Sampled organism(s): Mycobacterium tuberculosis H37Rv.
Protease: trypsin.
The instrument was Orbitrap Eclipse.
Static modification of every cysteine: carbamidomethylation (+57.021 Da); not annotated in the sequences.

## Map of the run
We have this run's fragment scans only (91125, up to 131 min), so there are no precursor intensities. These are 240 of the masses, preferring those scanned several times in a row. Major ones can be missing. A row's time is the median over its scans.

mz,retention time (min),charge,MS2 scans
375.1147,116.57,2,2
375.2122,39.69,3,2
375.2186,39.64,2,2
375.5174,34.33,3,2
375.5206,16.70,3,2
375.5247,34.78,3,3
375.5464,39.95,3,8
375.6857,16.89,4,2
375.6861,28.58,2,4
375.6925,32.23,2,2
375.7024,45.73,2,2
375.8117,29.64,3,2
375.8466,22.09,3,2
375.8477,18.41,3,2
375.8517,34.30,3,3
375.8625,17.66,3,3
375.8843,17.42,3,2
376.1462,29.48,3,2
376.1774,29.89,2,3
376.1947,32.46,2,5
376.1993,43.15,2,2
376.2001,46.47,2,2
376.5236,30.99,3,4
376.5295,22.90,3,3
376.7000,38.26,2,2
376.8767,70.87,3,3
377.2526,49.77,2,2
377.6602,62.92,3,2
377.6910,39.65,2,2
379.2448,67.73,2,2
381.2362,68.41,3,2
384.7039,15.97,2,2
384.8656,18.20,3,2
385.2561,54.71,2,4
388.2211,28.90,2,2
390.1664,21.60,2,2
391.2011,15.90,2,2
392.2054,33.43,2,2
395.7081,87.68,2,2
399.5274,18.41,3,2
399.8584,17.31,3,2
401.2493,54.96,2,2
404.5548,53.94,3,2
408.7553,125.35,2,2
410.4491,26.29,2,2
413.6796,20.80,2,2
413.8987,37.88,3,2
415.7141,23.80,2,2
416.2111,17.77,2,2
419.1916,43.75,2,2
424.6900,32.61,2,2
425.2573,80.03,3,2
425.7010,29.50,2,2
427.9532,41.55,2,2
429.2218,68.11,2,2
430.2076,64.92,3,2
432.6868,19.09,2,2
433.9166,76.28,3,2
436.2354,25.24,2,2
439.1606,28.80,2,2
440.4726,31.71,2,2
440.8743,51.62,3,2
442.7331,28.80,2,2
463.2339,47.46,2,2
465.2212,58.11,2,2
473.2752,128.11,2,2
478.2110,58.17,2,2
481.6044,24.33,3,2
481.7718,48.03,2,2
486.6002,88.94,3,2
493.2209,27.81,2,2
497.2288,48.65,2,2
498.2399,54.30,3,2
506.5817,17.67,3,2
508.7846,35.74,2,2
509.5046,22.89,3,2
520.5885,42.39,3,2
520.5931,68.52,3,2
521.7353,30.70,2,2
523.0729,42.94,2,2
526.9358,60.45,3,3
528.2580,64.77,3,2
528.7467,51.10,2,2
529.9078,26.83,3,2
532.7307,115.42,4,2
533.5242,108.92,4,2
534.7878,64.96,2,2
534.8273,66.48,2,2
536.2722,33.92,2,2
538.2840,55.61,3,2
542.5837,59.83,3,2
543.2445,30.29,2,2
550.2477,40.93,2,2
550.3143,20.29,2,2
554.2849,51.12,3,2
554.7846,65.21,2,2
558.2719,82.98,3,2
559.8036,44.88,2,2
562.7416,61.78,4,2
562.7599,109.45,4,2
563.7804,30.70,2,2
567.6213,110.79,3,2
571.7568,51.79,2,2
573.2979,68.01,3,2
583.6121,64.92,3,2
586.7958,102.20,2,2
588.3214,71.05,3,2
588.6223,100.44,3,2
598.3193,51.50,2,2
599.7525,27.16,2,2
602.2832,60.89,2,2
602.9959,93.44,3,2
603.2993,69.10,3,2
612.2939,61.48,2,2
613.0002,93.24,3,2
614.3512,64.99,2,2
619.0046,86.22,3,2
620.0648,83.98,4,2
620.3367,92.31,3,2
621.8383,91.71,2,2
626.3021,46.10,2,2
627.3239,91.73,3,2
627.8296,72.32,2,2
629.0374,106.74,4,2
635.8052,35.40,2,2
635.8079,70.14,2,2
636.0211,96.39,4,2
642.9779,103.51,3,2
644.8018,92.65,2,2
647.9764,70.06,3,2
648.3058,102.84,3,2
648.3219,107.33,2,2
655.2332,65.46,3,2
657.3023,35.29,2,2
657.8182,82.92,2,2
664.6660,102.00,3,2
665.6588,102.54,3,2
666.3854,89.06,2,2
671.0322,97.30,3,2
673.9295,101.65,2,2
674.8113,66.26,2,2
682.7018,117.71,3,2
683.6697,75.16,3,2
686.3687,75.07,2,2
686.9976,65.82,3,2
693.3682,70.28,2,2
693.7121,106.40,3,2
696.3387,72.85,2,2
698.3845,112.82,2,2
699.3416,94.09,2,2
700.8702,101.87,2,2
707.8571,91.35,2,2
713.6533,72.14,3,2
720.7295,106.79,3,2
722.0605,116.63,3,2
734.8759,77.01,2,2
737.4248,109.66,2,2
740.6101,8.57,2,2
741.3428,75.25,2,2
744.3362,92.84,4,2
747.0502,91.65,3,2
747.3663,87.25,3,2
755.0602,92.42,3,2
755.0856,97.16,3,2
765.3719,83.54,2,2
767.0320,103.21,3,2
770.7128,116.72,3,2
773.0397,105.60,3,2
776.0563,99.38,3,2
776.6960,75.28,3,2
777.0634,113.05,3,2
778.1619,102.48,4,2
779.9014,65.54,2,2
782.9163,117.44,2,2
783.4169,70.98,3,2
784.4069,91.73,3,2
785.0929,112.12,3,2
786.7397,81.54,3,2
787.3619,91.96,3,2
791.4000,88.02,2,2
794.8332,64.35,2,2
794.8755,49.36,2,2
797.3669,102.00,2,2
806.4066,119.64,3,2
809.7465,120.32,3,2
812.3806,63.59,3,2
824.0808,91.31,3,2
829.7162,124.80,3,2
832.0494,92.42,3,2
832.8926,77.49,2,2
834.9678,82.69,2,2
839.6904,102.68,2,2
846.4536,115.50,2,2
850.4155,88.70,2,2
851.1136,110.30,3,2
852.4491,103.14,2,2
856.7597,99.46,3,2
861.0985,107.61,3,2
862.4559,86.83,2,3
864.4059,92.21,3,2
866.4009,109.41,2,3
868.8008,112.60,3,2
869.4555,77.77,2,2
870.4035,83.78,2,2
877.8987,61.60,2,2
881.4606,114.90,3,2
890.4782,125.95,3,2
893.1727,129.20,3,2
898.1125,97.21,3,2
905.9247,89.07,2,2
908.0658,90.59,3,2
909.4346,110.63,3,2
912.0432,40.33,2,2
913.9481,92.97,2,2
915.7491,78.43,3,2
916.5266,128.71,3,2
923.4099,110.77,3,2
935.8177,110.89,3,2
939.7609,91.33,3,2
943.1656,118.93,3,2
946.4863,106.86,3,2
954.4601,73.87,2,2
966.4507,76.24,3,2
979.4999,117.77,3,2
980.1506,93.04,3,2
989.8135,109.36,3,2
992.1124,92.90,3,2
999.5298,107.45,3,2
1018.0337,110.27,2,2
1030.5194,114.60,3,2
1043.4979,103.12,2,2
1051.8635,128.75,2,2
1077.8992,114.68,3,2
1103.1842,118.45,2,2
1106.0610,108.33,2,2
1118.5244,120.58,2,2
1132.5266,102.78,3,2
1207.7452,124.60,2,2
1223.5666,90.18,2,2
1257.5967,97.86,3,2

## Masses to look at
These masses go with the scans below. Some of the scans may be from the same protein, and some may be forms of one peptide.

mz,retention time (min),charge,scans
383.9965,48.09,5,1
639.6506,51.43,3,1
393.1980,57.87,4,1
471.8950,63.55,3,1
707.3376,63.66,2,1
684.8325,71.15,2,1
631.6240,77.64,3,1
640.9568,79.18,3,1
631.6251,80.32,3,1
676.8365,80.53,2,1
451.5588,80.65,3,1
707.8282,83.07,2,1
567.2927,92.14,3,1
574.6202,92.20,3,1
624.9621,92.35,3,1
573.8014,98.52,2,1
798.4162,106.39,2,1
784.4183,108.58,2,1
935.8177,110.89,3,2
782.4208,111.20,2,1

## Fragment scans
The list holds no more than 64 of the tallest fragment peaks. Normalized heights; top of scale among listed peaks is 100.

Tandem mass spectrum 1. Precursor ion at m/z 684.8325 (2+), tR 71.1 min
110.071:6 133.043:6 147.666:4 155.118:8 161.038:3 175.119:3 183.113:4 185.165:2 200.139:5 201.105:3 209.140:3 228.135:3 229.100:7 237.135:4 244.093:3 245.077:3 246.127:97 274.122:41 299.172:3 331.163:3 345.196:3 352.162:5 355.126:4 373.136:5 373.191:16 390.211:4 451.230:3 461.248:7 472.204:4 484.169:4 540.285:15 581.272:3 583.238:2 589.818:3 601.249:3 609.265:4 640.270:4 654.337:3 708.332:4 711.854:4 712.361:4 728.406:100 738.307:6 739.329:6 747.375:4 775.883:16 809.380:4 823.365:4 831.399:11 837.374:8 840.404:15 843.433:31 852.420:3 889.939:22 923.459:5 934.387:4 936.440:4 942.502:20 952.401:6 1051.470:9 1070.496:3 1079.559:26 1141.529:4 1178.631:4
Ion assignments:
y4+ 331.16
y7+ +GDH 640.27
y8+ +V 739.33
y9+ +L 852.42
y10+ +A 923.46
y11+ +M[Oxidation] 1070.50
y12+ +A 1141.53
b2+ +NL 228.14
b3+ +A 299.17
b7-NH3+ 712.36
a2+ 200.14
immonium H 110.07
Possible sequences:
1. NLAM[Oxidation]ALVGDHPGAS	0.90
From: Possible dioxygenase (Rv3161c, O53311)
Likely also present: CLVEGADEVHVDPGIAASGR [z=3] - y1+ 175.12, b2+ 274.12, b3+ 373.19, y4+ 390.21, y5+ 461.25, y8+ 728.41, y9+ 843.43, y10+ 942.50, y11+ 1079.56, y12+ 1178.63

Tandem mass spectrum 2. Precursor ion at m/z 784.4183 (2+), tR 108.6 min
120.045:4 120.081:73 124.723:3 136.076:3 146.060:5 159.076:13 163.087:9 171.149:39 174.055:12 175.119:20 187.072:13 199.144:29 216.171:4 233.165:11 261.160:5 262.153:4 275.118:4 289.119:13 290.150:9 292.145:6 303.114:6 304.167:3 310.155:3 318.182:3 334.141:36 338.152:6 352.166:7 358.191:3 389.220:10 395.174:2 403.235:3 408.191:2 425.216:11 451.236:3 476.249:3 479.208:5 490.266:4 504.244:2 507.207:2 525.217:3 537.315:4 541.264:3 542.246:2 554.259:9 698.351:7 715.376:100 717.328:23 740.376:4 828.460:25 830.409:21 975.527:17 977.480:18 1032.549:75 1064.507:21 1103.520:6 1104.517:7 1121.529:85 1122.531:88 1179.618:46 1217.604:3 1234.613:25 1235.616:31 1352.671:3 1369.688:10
Ion assignments:
y1+ +R 175.12
y2+ +D 290.15
y3+ +I 403.24
y4+ +S 490.27
y6+ +PQ 715.38
y6++ 358.19
y7+ +I 828.46
y8+ +F 975.53
y9+ +G 1032.55
y10+ +F 1179.62
y11+ +W[Trp->Kynurenin] 1369.69
b2+ +VV 199.14
b3+ +W[Trp->Kynurenin] 389.22
b6+ +FGF 740.38
y6-NH3+ 698.35
y11-NH3+ 1352.67
a2+ 171.15
internal FI-CO 233.17
internal FI 261.16
internal W[Trp->Kynurenin]F-CO 310.16
internal GFI 318.18
internal W[Trp->Kynurenin]F 338.15
internal FGF 352.17
internal W[Trp->Kynurenin]FG 395.17
internal PQSID 541.26
immonium F 120.08
Possible sequences:
1. VVW[Trp->Kynurenin]FGFIPQSIDR	0.90
From: Possible dioxygenase (Rv3161c, O53311)

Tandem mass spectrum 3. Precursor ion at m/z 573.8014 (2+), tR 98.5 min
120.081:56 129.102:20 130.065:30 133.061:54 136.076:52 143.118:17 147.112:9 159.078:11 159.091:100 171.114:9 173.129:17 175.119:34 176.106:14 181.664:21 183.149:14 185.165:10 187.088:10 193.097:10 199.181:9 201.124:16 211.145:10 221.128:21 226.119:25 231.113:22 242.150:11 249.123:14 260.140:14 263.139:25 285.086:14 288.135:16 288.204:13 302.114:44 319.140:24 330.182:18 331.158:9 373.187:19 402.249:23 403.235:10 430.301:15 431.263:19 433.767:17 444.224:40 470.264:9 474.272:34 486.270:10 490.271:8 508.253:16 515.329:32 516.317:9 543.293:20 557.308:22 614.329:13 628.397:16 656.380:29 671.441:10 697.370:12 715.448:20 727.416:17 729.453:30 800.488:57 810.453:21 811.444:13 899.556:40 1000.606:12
Ion assignments:
y1+ +N 133.06
y2+ +W 319.14
b2+ +LP 211.15
b4+ +QF 486.27
b5+ +A 557.31
b6+ +V 656.38
b7+ +A 727.42
y2-NH3+ 302.11
b8-H2O+ 810.45
b8-NH3+ 811.44
a2+ 183.15
internal AVA 242.15
internal PQF 373.19
internal PQFA 444.22
internal PQFAV 543.29
internal PQFAVA 614.33
immonium F 120.08
immonium W 159.09
Possible sequences:
1. LPQFAVATWN	0.99
From: Possible dioxygenase (Rv3161c, O53311)

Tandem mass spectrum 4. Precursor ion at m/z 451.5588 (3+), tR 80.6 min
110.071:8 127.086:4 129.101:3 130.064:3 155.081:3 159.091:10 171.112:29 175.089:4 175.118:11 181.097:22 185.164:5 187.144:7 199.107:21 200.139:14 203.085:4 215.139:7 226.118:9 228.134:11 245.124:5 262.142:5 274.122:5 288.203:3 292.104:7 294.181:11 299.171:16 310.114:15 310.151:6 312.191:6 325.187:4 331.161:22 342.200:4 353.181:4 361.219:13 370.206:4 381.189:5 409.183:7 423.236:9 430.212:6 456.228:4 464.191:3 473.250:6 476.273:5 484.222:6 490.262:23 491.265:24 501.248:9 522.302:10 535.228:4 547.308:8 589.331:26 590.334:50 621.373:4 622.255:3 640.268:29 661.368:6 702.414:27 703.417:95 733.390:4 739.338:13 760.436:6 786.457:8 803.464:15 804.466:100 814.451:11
Against scan 1, the neutral mass is about 16.00 Da lighter. The peaks in common include that scan's b2+, b3+, y4+, y7+ and y8+.
Ion assignments:
y4+ 331.16
y7+ +GDH 640.27
y8+ +V 739.34
b2+ +NL 228.13
b3+ +A 299.17
b4+ +M 430.21
b5+ +A 501.25
y7-H2O+ 622.26
b5-NH3+ 484.22
a2+ 200.14
immonium H 110.07
Possible sequences:
1. NLAMALVGDHPGAS	0.99
From: Possible dioxygenase (Rv3161c, O53311)
Likely also present: ATHIVVWATLDK [z=3] - y2+ 262.14, b3+ 310.15, b4+ 423.24, y4+ 476.27, b5+ 522.30, y5+ 547.31, b6+ 621.37, y6+ 733.39

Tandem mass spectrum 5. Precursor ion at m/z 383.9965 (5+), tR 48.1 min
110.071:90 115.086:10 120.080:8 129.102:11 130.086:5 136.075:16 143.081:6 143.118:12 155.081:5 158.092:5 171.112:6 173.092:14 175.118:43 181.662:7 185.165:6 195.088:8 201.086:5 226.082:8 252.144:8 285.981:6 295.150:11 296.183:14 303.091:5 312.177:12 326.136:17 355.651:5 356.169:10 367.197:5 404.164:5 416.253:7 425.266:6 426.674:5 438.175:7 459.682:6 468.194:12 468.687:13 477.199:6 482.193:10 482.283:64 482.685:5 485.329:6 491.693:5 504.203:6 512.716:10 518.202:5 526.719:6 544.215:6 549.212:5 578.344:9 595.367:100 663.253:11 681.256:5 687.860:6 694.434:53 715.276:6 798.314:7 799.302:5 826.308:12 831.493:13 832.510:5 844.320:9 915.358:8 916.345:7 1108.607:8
Ion assignments:
y1+ +R 175.12
y2+ +H 312.18
y3+ +L 425.27
y4+ +G 482.28
y5+ +L 595.37
y6+ +V 694.43
y7+ +H 831.49
y7++ 416.25
y9+ +NY 1108.61
y11++ +HE 687.86
b2+ +VA 171.11
y1-NH3+ 158.09
y2-NH3+ 295.15
y5-NH3+ 578.34
a2+ 143.12
internal AA-CO 115.09
internal AA 143.08
internal AE-CO 173.09
internal GH 195.09
internal AE 201.09
internal ENGH 438.18
internal HENY 544.22
immonium H 110.07
immonium Y 136.08
Possible sequences:
1. VAAENGHENYHVLGLHR	0.99
From: Possible dioxygenase (Rv3161c, O53311)

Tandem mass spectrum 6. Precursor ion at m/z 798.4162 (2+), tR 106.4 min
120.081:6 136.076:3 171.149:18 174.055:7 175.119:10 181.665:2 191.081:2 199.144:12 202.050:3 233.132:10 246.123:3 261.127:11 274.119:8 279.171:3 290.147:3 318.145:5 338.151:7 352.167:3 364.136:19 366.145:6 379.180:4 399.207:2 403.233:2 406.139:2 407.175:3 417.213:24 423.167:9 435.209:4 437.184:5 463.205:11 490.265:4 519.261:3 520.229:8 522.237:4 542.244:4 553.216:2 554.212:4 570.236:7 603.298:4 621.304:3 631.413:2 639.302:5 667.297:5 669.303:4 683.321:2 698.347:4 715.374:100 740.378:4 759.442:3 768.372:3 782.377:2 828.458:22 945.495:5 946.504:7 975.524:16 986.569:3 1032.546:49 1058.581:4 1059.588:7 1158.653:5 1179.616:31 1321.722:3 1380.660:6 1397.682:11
Compared with scan 2, this peptide measures about 28.00 Da heavier. Recurring here: that scan's y2+, y3+, y4+, y6+, y7+, y8+, y9+ and y10+. Shifted by that mass: that scan's b3+ to 417.21, b6+ to 768.37, y11+ to 1397.68.
Ion assignments:
y1+ +R 175.12
y2+ +D 290.15
y3+ +I 403.23
y4+ +S 490.27
y6+ +PQ 715.37
y7+ +I 828.46
y8+ +F 975.52
y9+ +G 1032.55
y10+ +F 1179.62
y11+ +W[Dioxidation] 1397.68
b2+ +VV 199.14
b3+ +W[Dioxidation] 417.21
b5+ +FG 621.30
b6+ +F 768.37
y6-NH3+ 698.35
y11-NH3+ 1380.66
b3-H2O+ 399.21
b5-H2O+ 603.30
a2+ 171.15
a6+ 740.38
internal VW[Dioxidation] 318.15
internal W[Dioxidation]F-CO 338.15
internal FGF 352.17
internal W[Dioxidation]F 366.15
internal W[Dioxidation]FG 423.17
internal VW[Dioxidation]FG 522.24
internal W[Dioxidation]FGF 570.24
immonium F 120.08
Possible sequences:
1. VVW[Dioxidation]FGFIPQSIDR	0.90
From: Possible dioxygenase (Rv3161c, O53311)

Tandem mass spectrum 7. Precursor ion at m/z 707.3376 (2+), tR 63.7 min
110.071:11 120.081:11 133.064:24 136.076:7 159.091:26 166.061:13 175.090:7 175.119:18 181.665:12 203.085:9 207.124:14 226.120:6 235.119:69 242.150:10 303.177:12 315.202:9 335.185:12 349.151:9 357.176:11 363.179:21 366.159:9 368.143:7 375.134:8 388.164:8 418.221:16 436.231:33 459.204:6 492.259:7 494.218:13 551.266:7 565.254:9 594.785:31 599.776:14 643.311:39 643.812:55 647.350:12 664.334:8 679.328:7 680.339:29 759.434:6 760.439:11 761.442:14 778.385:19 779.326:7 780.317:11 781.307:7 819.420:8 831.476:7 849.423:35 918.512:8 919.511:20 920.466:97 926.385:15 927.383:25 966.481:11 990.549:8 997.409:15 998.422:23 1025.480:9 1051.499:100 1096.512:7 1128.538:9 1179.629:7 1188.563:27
Ion assignments:
y1+ +R 175.12
y3+ +FN 436.23
y6+ +NLD 778.39
y7+ +A 849.42
y8+ +A 920.47
y9+ +M 1051.50
y10+ +H 1188.56
y10++ 594.79
y11++ +P 643.31
b3+ +GAP 226.12
b4+ +H 363.18
b5+ +M 494.22
b6+ +A 565.25
y3-H2O+ 418.22
a4+ 335.19
internal MA-CO 175.09
internal MA 203.09
internal PH-CO 207.12
internal PH 235.12
internal PHM 366.16
internal MAAN 388.16
immonium H 110.07
immonium F 120.08
y11++ iso1 643.81
Possible sequences:
1. GAPHMAANLDFNR	0.99
From: Possible dioxygenase (Rv3161c, O53311)

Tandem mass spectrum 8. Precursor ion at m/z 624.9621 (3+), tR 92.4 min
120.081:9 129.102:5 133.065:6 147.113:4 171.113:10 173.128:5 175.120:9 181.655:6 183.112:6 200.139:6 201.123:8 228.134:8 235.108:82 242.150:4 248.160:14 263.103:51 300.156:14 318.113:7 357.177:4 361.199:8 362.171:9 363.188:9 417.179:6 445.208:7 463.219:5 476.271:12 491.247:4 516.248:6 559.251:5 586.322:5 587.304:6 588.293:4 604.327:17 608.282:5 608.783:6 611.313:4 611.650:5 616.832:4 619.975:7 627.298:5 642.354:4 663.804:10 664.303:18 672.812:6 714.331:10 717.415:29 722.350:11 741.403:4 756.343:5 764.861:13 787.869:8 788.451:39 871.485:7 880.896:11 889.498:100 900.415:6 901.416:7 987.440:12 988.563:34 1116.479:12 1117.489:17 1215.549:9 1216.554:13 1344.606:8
Ion assignments:
y1+ +R 175.12
y2+ +W 361.20
y4+ +HE 627.30
y5+ +S 714.33
y6+ +W 900.42
y7+ +S 987.44
y8+ +E 1116.48
y9+ +V 1215.55
y9++ 608.28
b2+ +LG 171.11
b3+ +E 300.16
y10-NH3++ 663.80
y9++ iso1 608.78
y9+ iso1 1216.55
Possible sequences:
1. LGEMVQVESWSHEWR	0.90
From: Possible dioxygenase (Rv3161c, O53311)
Likely also present: DFVTALQLDTK [z=2] - y1+ 147.11, y2+ 248.16, b2+ 263.10, b3+ 362.17, y3+ 363.19, b4+ 463.22, y4+ 476.27, y5+ 604.33, y6+ 717.42, y7+ 788.45, y8+ 889.50, y9+ 988.56

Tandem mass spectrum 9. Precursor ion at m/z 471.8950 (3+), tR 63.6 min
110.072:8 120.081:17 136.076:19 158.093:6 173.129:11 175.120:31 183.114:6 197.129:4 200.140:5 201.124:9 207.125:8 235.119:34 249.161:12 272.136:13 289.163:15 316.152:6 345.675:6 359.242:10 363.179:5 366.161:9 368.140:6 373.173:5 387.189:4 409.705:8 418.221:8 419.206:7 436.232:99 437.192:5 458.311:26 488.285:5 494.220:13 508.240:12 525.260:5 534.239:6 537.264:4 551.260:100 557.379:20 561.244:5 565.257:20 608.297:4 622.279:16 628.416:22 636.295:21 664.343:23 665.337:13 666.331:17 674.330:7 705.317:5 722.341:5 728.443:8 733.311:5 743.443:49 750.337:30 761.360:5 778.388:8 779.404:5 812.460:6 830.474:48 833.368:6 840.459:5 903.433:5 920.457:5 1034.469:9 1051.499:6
Same neutral mass as scan 7, in a different charge state and at about the same time. The peaks in common include that scan's b4+, b5+, b6+, y1+, y3+, y6+, y8+ and y9+.
Ion assignments:
y1+ +R 175.12
y2+ +N 289.16
y3+ +F 436.23
y4+ +D 551.26
y5+ +L 664.34
y6+ +N 778.39
y8+ +AA 920.46
y9+ +M 1051.50
b4+ 363.18
b5+ +M 494.22
b6+ +A 565.26
b7+ +A 636.30
b8+ +N 750.34
y1-NH3+ 158.09
y2-NH3+ 272.14
y3-H2O+ 418.22
y3-NH3+ 419.21
y6-NH3+ 761.36
y8-NH3+ 903.43
y9-NH3+ 1034.47
b8-NH3+ 733.31
a6+ 537.26
a7+ 608.30
a8+ 722.34
internal PH-CO 207.13
internal PH 235.12
internal PHM 366.16
internal PHMAAN 622.28
immonium H 110.07
immonium F 120.08
Possible sequences:
1. GAPHMAANLDFNR	0.99
From: Possible dioxygenase (Rv3161c, O53311)
Likely also present: LSDAVVALR [z=2] - b2+ 201.12, b3+ 316.15, y3+ 359.24, b4+ 387.19, y4+ 458.31, y5+ 557.38, y6+ 628.42, y7+ 743.44, y8+ 830.47

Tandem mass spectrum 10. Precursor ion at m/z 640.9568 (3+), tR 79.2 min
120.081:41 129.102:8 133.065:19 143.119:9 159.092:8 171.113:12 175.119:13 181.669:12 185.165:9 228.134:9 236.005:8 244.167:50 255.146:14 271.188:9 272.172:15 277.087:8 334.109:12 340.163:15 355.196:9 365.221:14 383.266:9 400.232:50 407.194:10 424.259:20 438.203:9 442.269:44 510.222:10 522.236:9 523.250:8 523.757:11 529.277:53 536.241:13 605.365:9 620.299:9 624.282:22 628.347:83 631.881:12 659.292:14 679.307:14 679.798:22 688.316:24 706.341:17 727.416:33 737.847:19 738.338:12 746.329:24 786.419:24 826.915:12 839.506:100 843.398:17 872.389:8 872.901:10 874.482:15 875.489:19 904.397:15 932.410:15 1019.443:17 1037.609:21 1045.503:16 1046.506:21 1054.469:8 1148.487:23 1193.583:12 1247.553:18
Ion assignments:
y1+ +R 175.12
y3+ +EW[Dioxidation] 522.24
y4+ +H 659.29
y5+ +S 746.33
y6+ +W 932.41
y7+ +S 1019.44
y7++ 510.22
y8+ +E 1148.49
y9+ +V 1247.55
y9++ 624.28
y10++ +Q 688.32
y11++ +V 737.85
y14++ +GEM[Oxidation] 904.40
b2+ +LG 171.11
y10-H2O++ 679.31
y10-NH3++ 679.80
a2+ 143.12
internal GEM[Oxidation] 334.11
immonium W 159.09
Possible sequences:
1. LGEM[Oxidation]VQVESWSHEW[Dioxidation]R	0.90
From: Possible dioxygenase (Rv3161c, O53311)

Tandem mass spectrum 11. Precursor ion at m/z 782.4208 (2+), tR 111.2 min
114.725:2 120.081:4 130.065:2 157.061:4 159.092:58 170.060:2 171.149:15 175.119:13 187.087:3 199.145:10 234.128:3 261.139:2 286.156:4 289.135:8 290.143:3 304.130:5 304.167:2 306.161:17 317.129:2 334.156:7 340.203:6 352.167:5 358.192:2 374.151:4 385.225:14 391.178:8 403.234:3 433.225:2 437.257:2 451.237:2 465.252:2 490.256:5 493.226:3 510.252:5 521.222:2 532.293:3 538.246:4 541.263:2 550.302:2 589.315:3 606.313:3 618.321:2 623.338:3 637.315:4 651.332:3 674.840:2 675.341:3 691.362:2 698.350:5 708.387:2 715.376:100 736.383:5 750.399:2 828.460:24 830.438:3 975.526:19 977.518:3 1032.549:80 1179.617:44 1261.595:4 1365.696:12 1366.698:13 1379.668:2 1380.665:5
Against scan 2, this peptide measures about 4.00 Da lighter. Recurring here: that scan's y2+, y3+, y6+, y6++, y7+, y8+, y9+ and y10+. Moved by the same mass: that scan's b3+ to 385.23, b6+ to 736.38, y11+ to 1365.70.
Ion assignments:
y1+ +R 175.12
y2+ +D 290.14
y3+ +I 403.23
y5+ +QS 618.32
y6+ +P 715.38
y6++ 358.19
y7+ +I 828.46
y8+ +F 975.53
y9+ +G 1032.55
y10+ +F 1179.62
y11+ +W 1365.70
b2+ +VV 199.15
b3+ +W 385.23
b4+ +F 532.29
b5+ +G 589.32
b6+ +F 736.38
y6-NH3+ 698.35
y11-NH3++ 674.84
a2+ 171.15
a6+ 708.39
internal VW 286.16
internal WF-CO 306.16
internal WF 334.16
internal FGF 352.17
internal WFG 391.18
internal VWF 433.23
internal FGFI 465.25
internal WFGF 538.25
internal PQSID 541.26
immonium F 120.08
immonium W 159.09
y11-NH3++ iso1 675.34
y11+ iso1 1366.70
Possible sequences:
1. VVWFGFIPQSIDR	0.99
From: Possible dioxygenase (Rv3161c, O53311)

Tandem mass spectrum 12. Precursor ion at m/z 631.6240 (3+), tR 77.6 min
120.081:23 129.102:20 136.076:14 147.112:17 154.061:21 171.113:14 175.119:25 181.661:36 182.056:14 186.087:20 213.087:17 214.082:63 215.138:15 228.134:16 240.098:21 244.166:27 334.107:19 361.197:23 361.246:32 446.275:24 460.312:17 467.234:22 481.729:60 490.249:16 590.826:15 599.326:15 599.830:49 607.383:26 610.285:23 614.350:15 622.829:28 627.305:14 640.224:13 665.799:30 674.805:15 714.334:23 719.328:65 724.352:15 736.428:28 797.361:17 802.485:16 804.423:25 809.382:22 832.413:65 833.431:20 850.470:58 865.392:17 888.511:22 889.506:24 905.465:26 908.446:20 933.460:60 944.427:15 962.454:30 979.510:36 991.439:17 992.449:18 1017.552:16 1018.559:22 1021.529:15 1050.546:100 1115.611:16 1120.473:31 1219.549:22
Against scan 8, the neutral mass is about 19.99 Da heavier. The peaks in common include scan 8's b2+, y1+, y2+, y4+ and y5+.
Ion assignments:
y1+ +R 175.12
y2+ +W 361.20
y3+ +E 490.25
y4+ +H 627.31
y5+ +S 714.33
y7+ +SW[Trp->Kynurenin] 991.44
y8+ +E 1120.47
y9+ +V 1219.55
y9++ 610.29
y12++ +M[Oxidation]VQ 797.36
b2+ +LG 171.11
y10-NH3++ 665.80
y7+ iso1 992.45
Possible sequences:
1. LGEM[Oxidation]VQVESW[Trp->Kynurenin]SHEWR	0.90
From: Possible dioxygenase (Rv3161c, O53311)

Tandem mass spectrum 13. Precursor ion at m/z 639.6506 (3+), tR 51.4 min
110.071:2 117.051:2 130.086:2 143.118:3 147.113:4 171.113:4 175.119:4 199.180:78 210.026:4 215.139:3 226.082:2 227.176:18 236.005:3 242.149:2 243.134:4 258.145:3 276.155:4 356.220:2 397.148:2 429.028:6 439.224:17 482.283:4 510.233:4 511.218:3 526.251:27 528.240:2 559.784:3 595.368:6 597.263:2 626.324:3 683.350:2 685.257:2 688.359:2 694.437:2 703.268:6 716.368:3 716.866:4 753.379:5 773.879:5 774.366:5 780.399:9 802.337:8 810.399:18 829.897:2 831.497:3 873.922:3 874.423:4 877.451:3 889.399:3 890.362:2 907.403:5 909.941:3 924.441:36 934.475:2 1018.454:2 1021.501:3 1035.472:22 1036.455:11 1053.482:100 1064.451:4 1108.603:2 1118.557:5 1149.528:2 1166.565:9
Relative to scan 5, the neutral mass is about 0.98 Da heavier. The peaks in common include scan 5's b2+, y1+, y4+, y5+, y6+, y7+ and y9+.
Ion assignments:
y1+ +R 175.12
y4+ +GLH 482.28
y5+ +L 595.37
y6+ +V 694.44
y7+ +H 831.50
y9+ +NY 1108.60
y12++ +GHE 716.37
y13++ +N[Deamidated] 773.88
y15++ +AE 873.92
b2+ +VA 171.11
b3+ +A 242.15
y14-NH3++ 829.90
a2+ 143.12
immonium H 110.07
y12++ iso1 716.87
y15++ iso1 874.42
Possible sequences:
1. VAAEN[Deamidated]GHENYHVLGLHR	0.90
From: Possible dioxygenase (Rv3161c, O53311)

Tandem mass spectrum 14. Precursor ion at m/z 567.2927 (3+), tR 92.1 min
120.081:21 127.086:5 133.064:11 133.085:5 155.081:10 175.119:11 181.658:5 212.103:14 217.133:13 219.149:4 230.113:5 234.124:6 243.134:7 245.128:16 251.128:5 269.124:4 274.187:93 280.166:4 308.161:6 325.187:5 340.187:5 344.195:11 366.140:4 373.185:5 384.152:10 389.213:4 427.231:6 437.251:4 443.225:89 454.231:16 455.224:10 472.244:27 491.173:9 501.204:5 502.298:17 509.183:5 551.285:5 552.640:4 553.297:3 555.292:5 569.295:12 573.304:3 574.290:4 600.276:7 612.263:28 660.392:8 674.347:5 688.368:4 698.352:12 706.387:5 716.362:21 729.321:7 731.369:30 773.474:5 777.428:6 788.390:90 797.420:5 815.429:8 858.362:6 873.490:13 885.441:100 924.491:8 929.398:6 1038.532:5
Ion assignments:
y1+ +R 175.12
y2+ +V 274.19
y3+ +D 389.21
y4+ +L 502.30
y6+ +GD 674.35
y7+ +G 731.37
y8+ +G 788.39
y9+ +P 885.44
y9++ 443.23
b2+ +QT 230.11
b4+ +LE 472.24
b5+ +P 569.30
b6+ +F 716.36
b7+ +V 815.43
b2-H2O+ 212.10
b3-H2O+ 325.19
b4-H2O+ 454.23
b5-H2O+ 551.29
b6-H2O+ 698.35
b7-H2O+ 797.42
a6+ 688.37
internal PG-CO 127.09
internal PG 155.08
internal PF-CO 217.13
internal LE 243.13
internal PF 245.13
internal PGGG 269.12
internal LEP 340.19
internal PFV 344.20
internal PGGGD 384.15
internal PFVPGG 555.29
immonium F 120.08
Possible sequences:
1. QTLEPFVPGGGDLDVR	0.99
From: Possible dioxygenase (Rv3161c, O53311)

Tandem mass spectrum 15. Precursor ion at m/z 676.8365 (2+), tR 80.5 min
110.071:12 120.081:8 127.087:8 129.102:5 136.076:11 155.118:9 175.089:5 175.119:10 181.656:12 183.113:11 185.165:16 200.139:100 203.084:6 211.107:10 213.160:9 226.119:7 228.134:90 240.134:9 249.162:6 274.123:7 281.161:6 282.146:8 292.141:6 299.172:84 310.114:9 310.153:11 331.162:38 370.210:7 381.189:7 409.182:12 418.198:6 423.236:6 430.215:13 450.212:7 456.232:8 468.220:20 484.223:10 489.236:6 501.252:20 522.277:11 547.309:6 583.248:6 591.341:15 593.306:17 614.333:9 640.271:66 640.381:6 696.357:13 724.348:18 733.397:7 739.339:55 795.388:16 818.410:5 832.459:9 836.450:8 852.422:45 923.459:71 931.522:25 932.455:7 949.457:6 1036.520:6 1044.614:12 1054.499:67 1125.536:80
Same neutral mass as scan 4, in a different charge state and at about the same time. The peaks in common include scan 4's b2+, b3+, b4+, b5+, y4+, y7+ and y8+.
Ion assignments:
y4+ 331.16
y5+ +H 468.22
y6+ +D 583.25
y7+ +G 640.27
y8+ +V 739.34
y9+ +L 852.42
y10+ +A 923.46
y11+ +M 1054.50
y12+ +A 1125.54
b2+ +NL 228.13
b3+ +A 299.17
b4+ +M 430.22
b5+ +A 501.25
b6+ +L 614.33
y5-H2O+ 450.21
b2-NH3+ 211.11
b3-H2O+ 281.16
b3-NH3+ 282.15
b5-NH3+ 484.22
a2+ 200.14
internal AM-CO 175.09
internal LV-CO 185.17
internal AM 203.08
internal LV 213.16
internal PGA 226.12
internal AMA 274.12
internal HPG 292.14
internal GDH 310.11
internal VGDH 409.18
immonium H 110.07
Possible sequences:
1. NLAMALVGDHPGAS	0.99
From: Possible dioxygenase (Rv3161c, O53311)

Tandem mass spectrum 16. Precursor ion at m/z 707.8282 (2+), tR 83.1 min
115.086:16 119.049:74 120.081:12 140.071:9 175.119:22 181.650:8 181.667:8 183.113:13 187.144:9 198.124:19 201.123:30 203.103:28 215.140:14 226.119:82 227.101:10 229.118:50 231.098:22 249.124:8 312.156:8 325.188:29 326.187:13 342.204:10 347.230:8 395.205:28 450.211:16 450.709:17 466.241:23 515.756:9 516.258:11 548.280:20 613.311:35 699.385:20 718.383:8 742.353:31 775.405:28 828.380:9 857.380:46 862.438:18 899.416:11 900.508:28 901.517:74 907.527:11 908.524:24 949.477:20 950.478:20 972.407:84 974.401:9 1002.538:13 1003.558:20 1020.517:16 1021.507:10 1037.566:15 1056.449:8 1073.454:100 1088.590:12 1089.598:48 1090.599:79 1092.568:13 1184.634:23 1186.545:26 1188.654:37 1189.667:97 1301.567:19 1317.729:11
Ion assignments:
y1+ +R 175.12
y3+ +GY 395.21
y4+ +A 466.24
y5+ +F 613.31
y6+ +E 742.35
y7+ +D 857.38
y8+ +D 972.41
y9+ +T 1073.45
y10+ +L 1186.55
y11+ +D 1301.57
b2+ +LD 229.12
b3+ +L 342.20
a2+ 201.12
immonium F 120.08
Possible sequences:
1. LDLTDDEFAGYR	0.99
From: Possible dioxygenase (Rv3161c, O53311)

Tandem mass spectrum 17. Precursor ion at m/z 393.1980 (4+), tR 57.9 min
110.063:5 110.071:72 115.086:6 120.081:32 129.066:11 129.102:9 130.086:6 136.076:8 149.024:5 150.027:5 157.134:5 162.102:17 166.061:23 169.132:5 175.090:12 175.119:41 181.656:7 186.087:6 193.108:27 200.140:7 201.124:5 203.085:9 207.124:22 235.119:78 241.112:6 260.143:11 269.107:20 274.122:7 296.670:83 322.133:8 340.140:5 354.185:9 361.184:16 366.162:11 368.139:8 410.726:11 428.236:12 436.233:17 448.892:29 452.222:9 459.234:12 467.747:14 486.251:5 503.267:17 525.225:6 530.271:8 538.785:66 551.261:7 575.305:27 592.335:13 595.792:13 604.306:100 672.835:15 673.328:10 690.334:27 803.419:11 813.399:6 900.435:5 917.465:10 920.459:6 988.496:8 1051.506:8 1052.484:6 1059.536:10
Relative to scan 7, the neutral mass is about 156.10 Da heavier. The peaks in common include that scan's y1+. Shifted by that mass, divided by the ion's charge: scan 7's y3+ to 592.34 (y4+ here), y10++ to 672.84 (y11++ here).
Ion assignments:
y1+ +R 175.12
y4+ +FNR 592.34
y4++ 296.67
y5++ +D 354.19
y6++ +L 410.73
y7++ +N 467.75
y8++ +A 503.27
y9++ +A 538.79
y10++ +M 604.31
y11++ +H 672.84
y11+++ 448.89
y12++++ +P 361.18
b2+ +GA 129.07
y3-NH3+ 428.24
y4-NH3+ 575.31
y5-NH3+ 690.33
y6-NH3+ 803.42
y7-NH3+ 917.47
y7-NH3++ 459.23
y8-NH3+ 988.50
y9-NH3+ 1059.54
y9-NH3++ 530.27
y10-NH3++ 595.79
internal MA-CO 175.09
internal AN 186.09
internal MA 203.09
internal PH-CO 207.12
internal PH 235.12
internal HM-CO 241.11
internal HM 269.11
internal MAA 274.12
internal PHM 366.16
immonium H 110.07
immonium F 120.08
Possible sequences:
1. GAPHMAANLDFNRR	0.99
From: Possible dioxygenase (Rv3161c, O53311)

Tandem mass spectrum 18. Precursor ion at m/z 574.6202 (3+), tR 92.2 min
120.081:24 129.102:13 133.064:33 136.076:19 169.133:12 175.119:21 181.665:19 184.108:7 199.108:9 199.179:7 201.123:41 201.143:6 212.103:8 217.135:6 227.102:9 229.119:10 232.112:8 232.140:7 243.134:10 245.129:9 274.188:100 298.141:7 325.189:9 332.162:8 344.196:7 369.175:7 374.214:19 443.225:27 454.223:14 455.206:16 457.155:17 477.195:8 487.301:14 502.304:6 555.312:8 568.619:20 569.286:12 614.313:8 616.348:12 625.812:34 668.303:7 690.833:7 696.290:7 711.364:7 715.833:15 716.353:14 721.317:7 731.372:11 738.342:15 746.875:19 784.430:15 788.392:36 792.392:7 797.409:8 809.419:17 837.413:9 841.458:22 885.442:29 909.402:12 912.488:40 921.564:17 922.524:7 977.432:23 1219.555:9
Ion assignments: -
Possible sequences: no peptide assigned

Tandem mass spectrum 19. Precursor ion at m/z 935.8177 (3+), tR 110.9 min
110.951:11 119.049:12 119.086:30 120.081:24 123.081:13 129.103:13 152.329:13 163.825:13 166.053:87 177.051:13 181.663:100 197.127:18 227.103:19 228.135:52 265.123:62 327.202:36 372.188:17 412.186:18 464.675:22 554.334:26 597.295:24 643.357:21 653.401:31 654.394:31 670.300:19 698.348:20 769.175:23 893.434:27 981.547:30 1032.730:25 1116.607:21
Ion assignments:
y1+ +M[Oxidation] 166.05
y2+ +V 265.12
y3+ +F 412.19
b2+ +VQ 228.14
b3+ +V 327.20
b6+ +LGG 554.33
b7+ +V 653.40
internal ATAQ 372.19
immonium F 120.08
Possible sequences:
1. VQVLGGVLTTPELAADAAATAQTSQFVM[Oxidation]	0.90
From: Possible dioxygenase (Rv3161c, O53311)

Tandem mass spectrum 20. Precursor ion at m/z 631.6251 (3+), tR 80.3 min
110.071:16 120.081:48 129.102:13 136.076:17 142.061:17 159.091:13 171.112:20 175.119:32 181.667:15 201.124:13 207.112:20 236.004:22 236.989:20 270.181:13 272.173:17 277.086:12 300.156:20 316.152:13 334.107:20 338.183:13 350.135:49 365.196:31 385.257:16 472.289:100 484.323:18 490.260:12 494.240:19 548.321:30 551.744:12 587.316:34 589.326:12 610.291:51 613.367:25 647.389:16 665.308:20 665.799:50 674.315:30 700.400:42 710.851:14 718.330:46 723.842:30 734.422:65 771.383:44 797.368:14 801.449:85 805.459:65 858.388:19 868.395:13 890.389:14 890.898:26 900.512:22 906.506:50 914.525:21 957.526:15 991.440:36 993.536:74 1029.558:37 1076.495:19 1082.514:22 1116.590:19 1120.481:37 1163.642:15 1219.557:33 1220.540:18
Same precursor as scan 12, but 3 min later. A modification may sit on another residue here, which would move the fragments between the two sites. Shared peaks include that scan's b2+, y1+, y7+, y8+, y9+ and y12++.
Ion assignments:
y1+ +R 175.12
y2+ +W[Trp->Kynurenin] 365.20
y3+ +E 494.24
y4++ +H 316.15
y5+ +S 718.33
y7+ +SW 991.44
y8+ +E 1120.48
y9+ +V 1219.56
y11++ +VQ 723.84
y12++ +M[Oxidation] 797.37
y14++ +GE 890.39
b2+ +LG 171.11
b3+ +E 300.16
b6+ +M[Oxidation]VQ 674.32
y8-H2O++ 551.74
y10-H2O++ 665.31
y10-NH3++ 665.80
parent-CH4SO+++ 610.29
internal GEM[Oxidation] 334.11
immonium H 110.07
immonium W 159.09
y14++ iso1 890.90
Possible sequences:
1. LGEM[Oxidation]VQVESWSHEW[Trp->Kynurenin]R	0.90
From: Possible dioxygenase (Rv3161c, O53311)

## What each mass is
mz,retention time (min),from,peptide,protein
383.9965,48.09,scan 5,VAAENGHENYHVLGLHR,Possible dioxygenase (O53311)
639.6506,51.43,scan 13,VAAEN[Deamidated]GHENYHVLGLHR,Possible dioxygenase (O53311)
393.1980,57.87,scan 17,GAPHMAANLDFNRR,Possible dioxygenase (O53311)
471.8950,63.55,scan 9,GAPHMAANLDFNR,Possible dioxygenase (O53311)
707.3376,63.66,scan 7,GAPHMAANLDFNR,Possible dioxygenase (O53311)
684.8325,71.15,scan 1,NLAM[Oxidation]ALVGDHPGAS,Possible dioxygenase (O53311)
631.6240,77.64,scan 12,LGEM[Oxidation]VQVESW[Trp->Kynurenin]SHEWR,Possible dioxygenase (O53311)
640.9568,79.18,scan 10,LGEM[Oxidation]VQVESWSHEW[Dioxidation]R,Possible dioxygenase (O53311)
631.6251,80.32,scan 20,LGEM[Oxidation]VQVESWSHEW[Trp->Kynurenin]R,Possible dioxygenase (O53311)
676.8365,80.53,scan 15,NLAMALVGDHPGAS,Possible dioxygenase (O53311)
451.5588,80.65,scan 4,NLAMALVGDHPGAS,Possible dioxygenase (O53311)
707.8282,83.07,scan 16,LDLTDDEFAGYR,Possible dioxygenase (O53311)
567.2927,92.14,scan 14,QTLEPFVPGGGDLDVR,Possible dioxygenase (O53311)
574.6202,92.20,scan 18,unknown,-
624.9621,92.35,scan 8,LGEMVQVESWSHEWR,Possible dioxygenase (O53311)
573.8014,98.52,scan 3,LPQFAVATWN,Possible dioxygenase (O53311)
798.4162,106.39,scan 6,VVW[Dioxidation]FGFIPQSIDR,Possible dioxygenase (O53311)
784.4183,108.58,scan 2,VVW[Trp->Kynurenin]FGFIPQSIDR,Possible dioxygenase (O53311)
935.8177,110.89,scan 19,VQVLGGVLTTPELAADAAATAQTSQFVM[Oxidation],Possible dioxygenase (O53311)
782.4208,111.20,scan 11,VVWFGFIPQSIDR,Possible dioxygenase (O53311)

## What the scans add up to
- Scans 1, 2, 3, 4, 5, 6, 7, 8, 9, 10, 11, 12, 13, 14, 15, 16, 17, 19 and 20: 10 peptides of Possible dioxygenase (Rv3161c, O53311). These scans cover residues 130-143, 147-156, 174-200, 205-237, 287-327 and 369-382 of its 382 residues.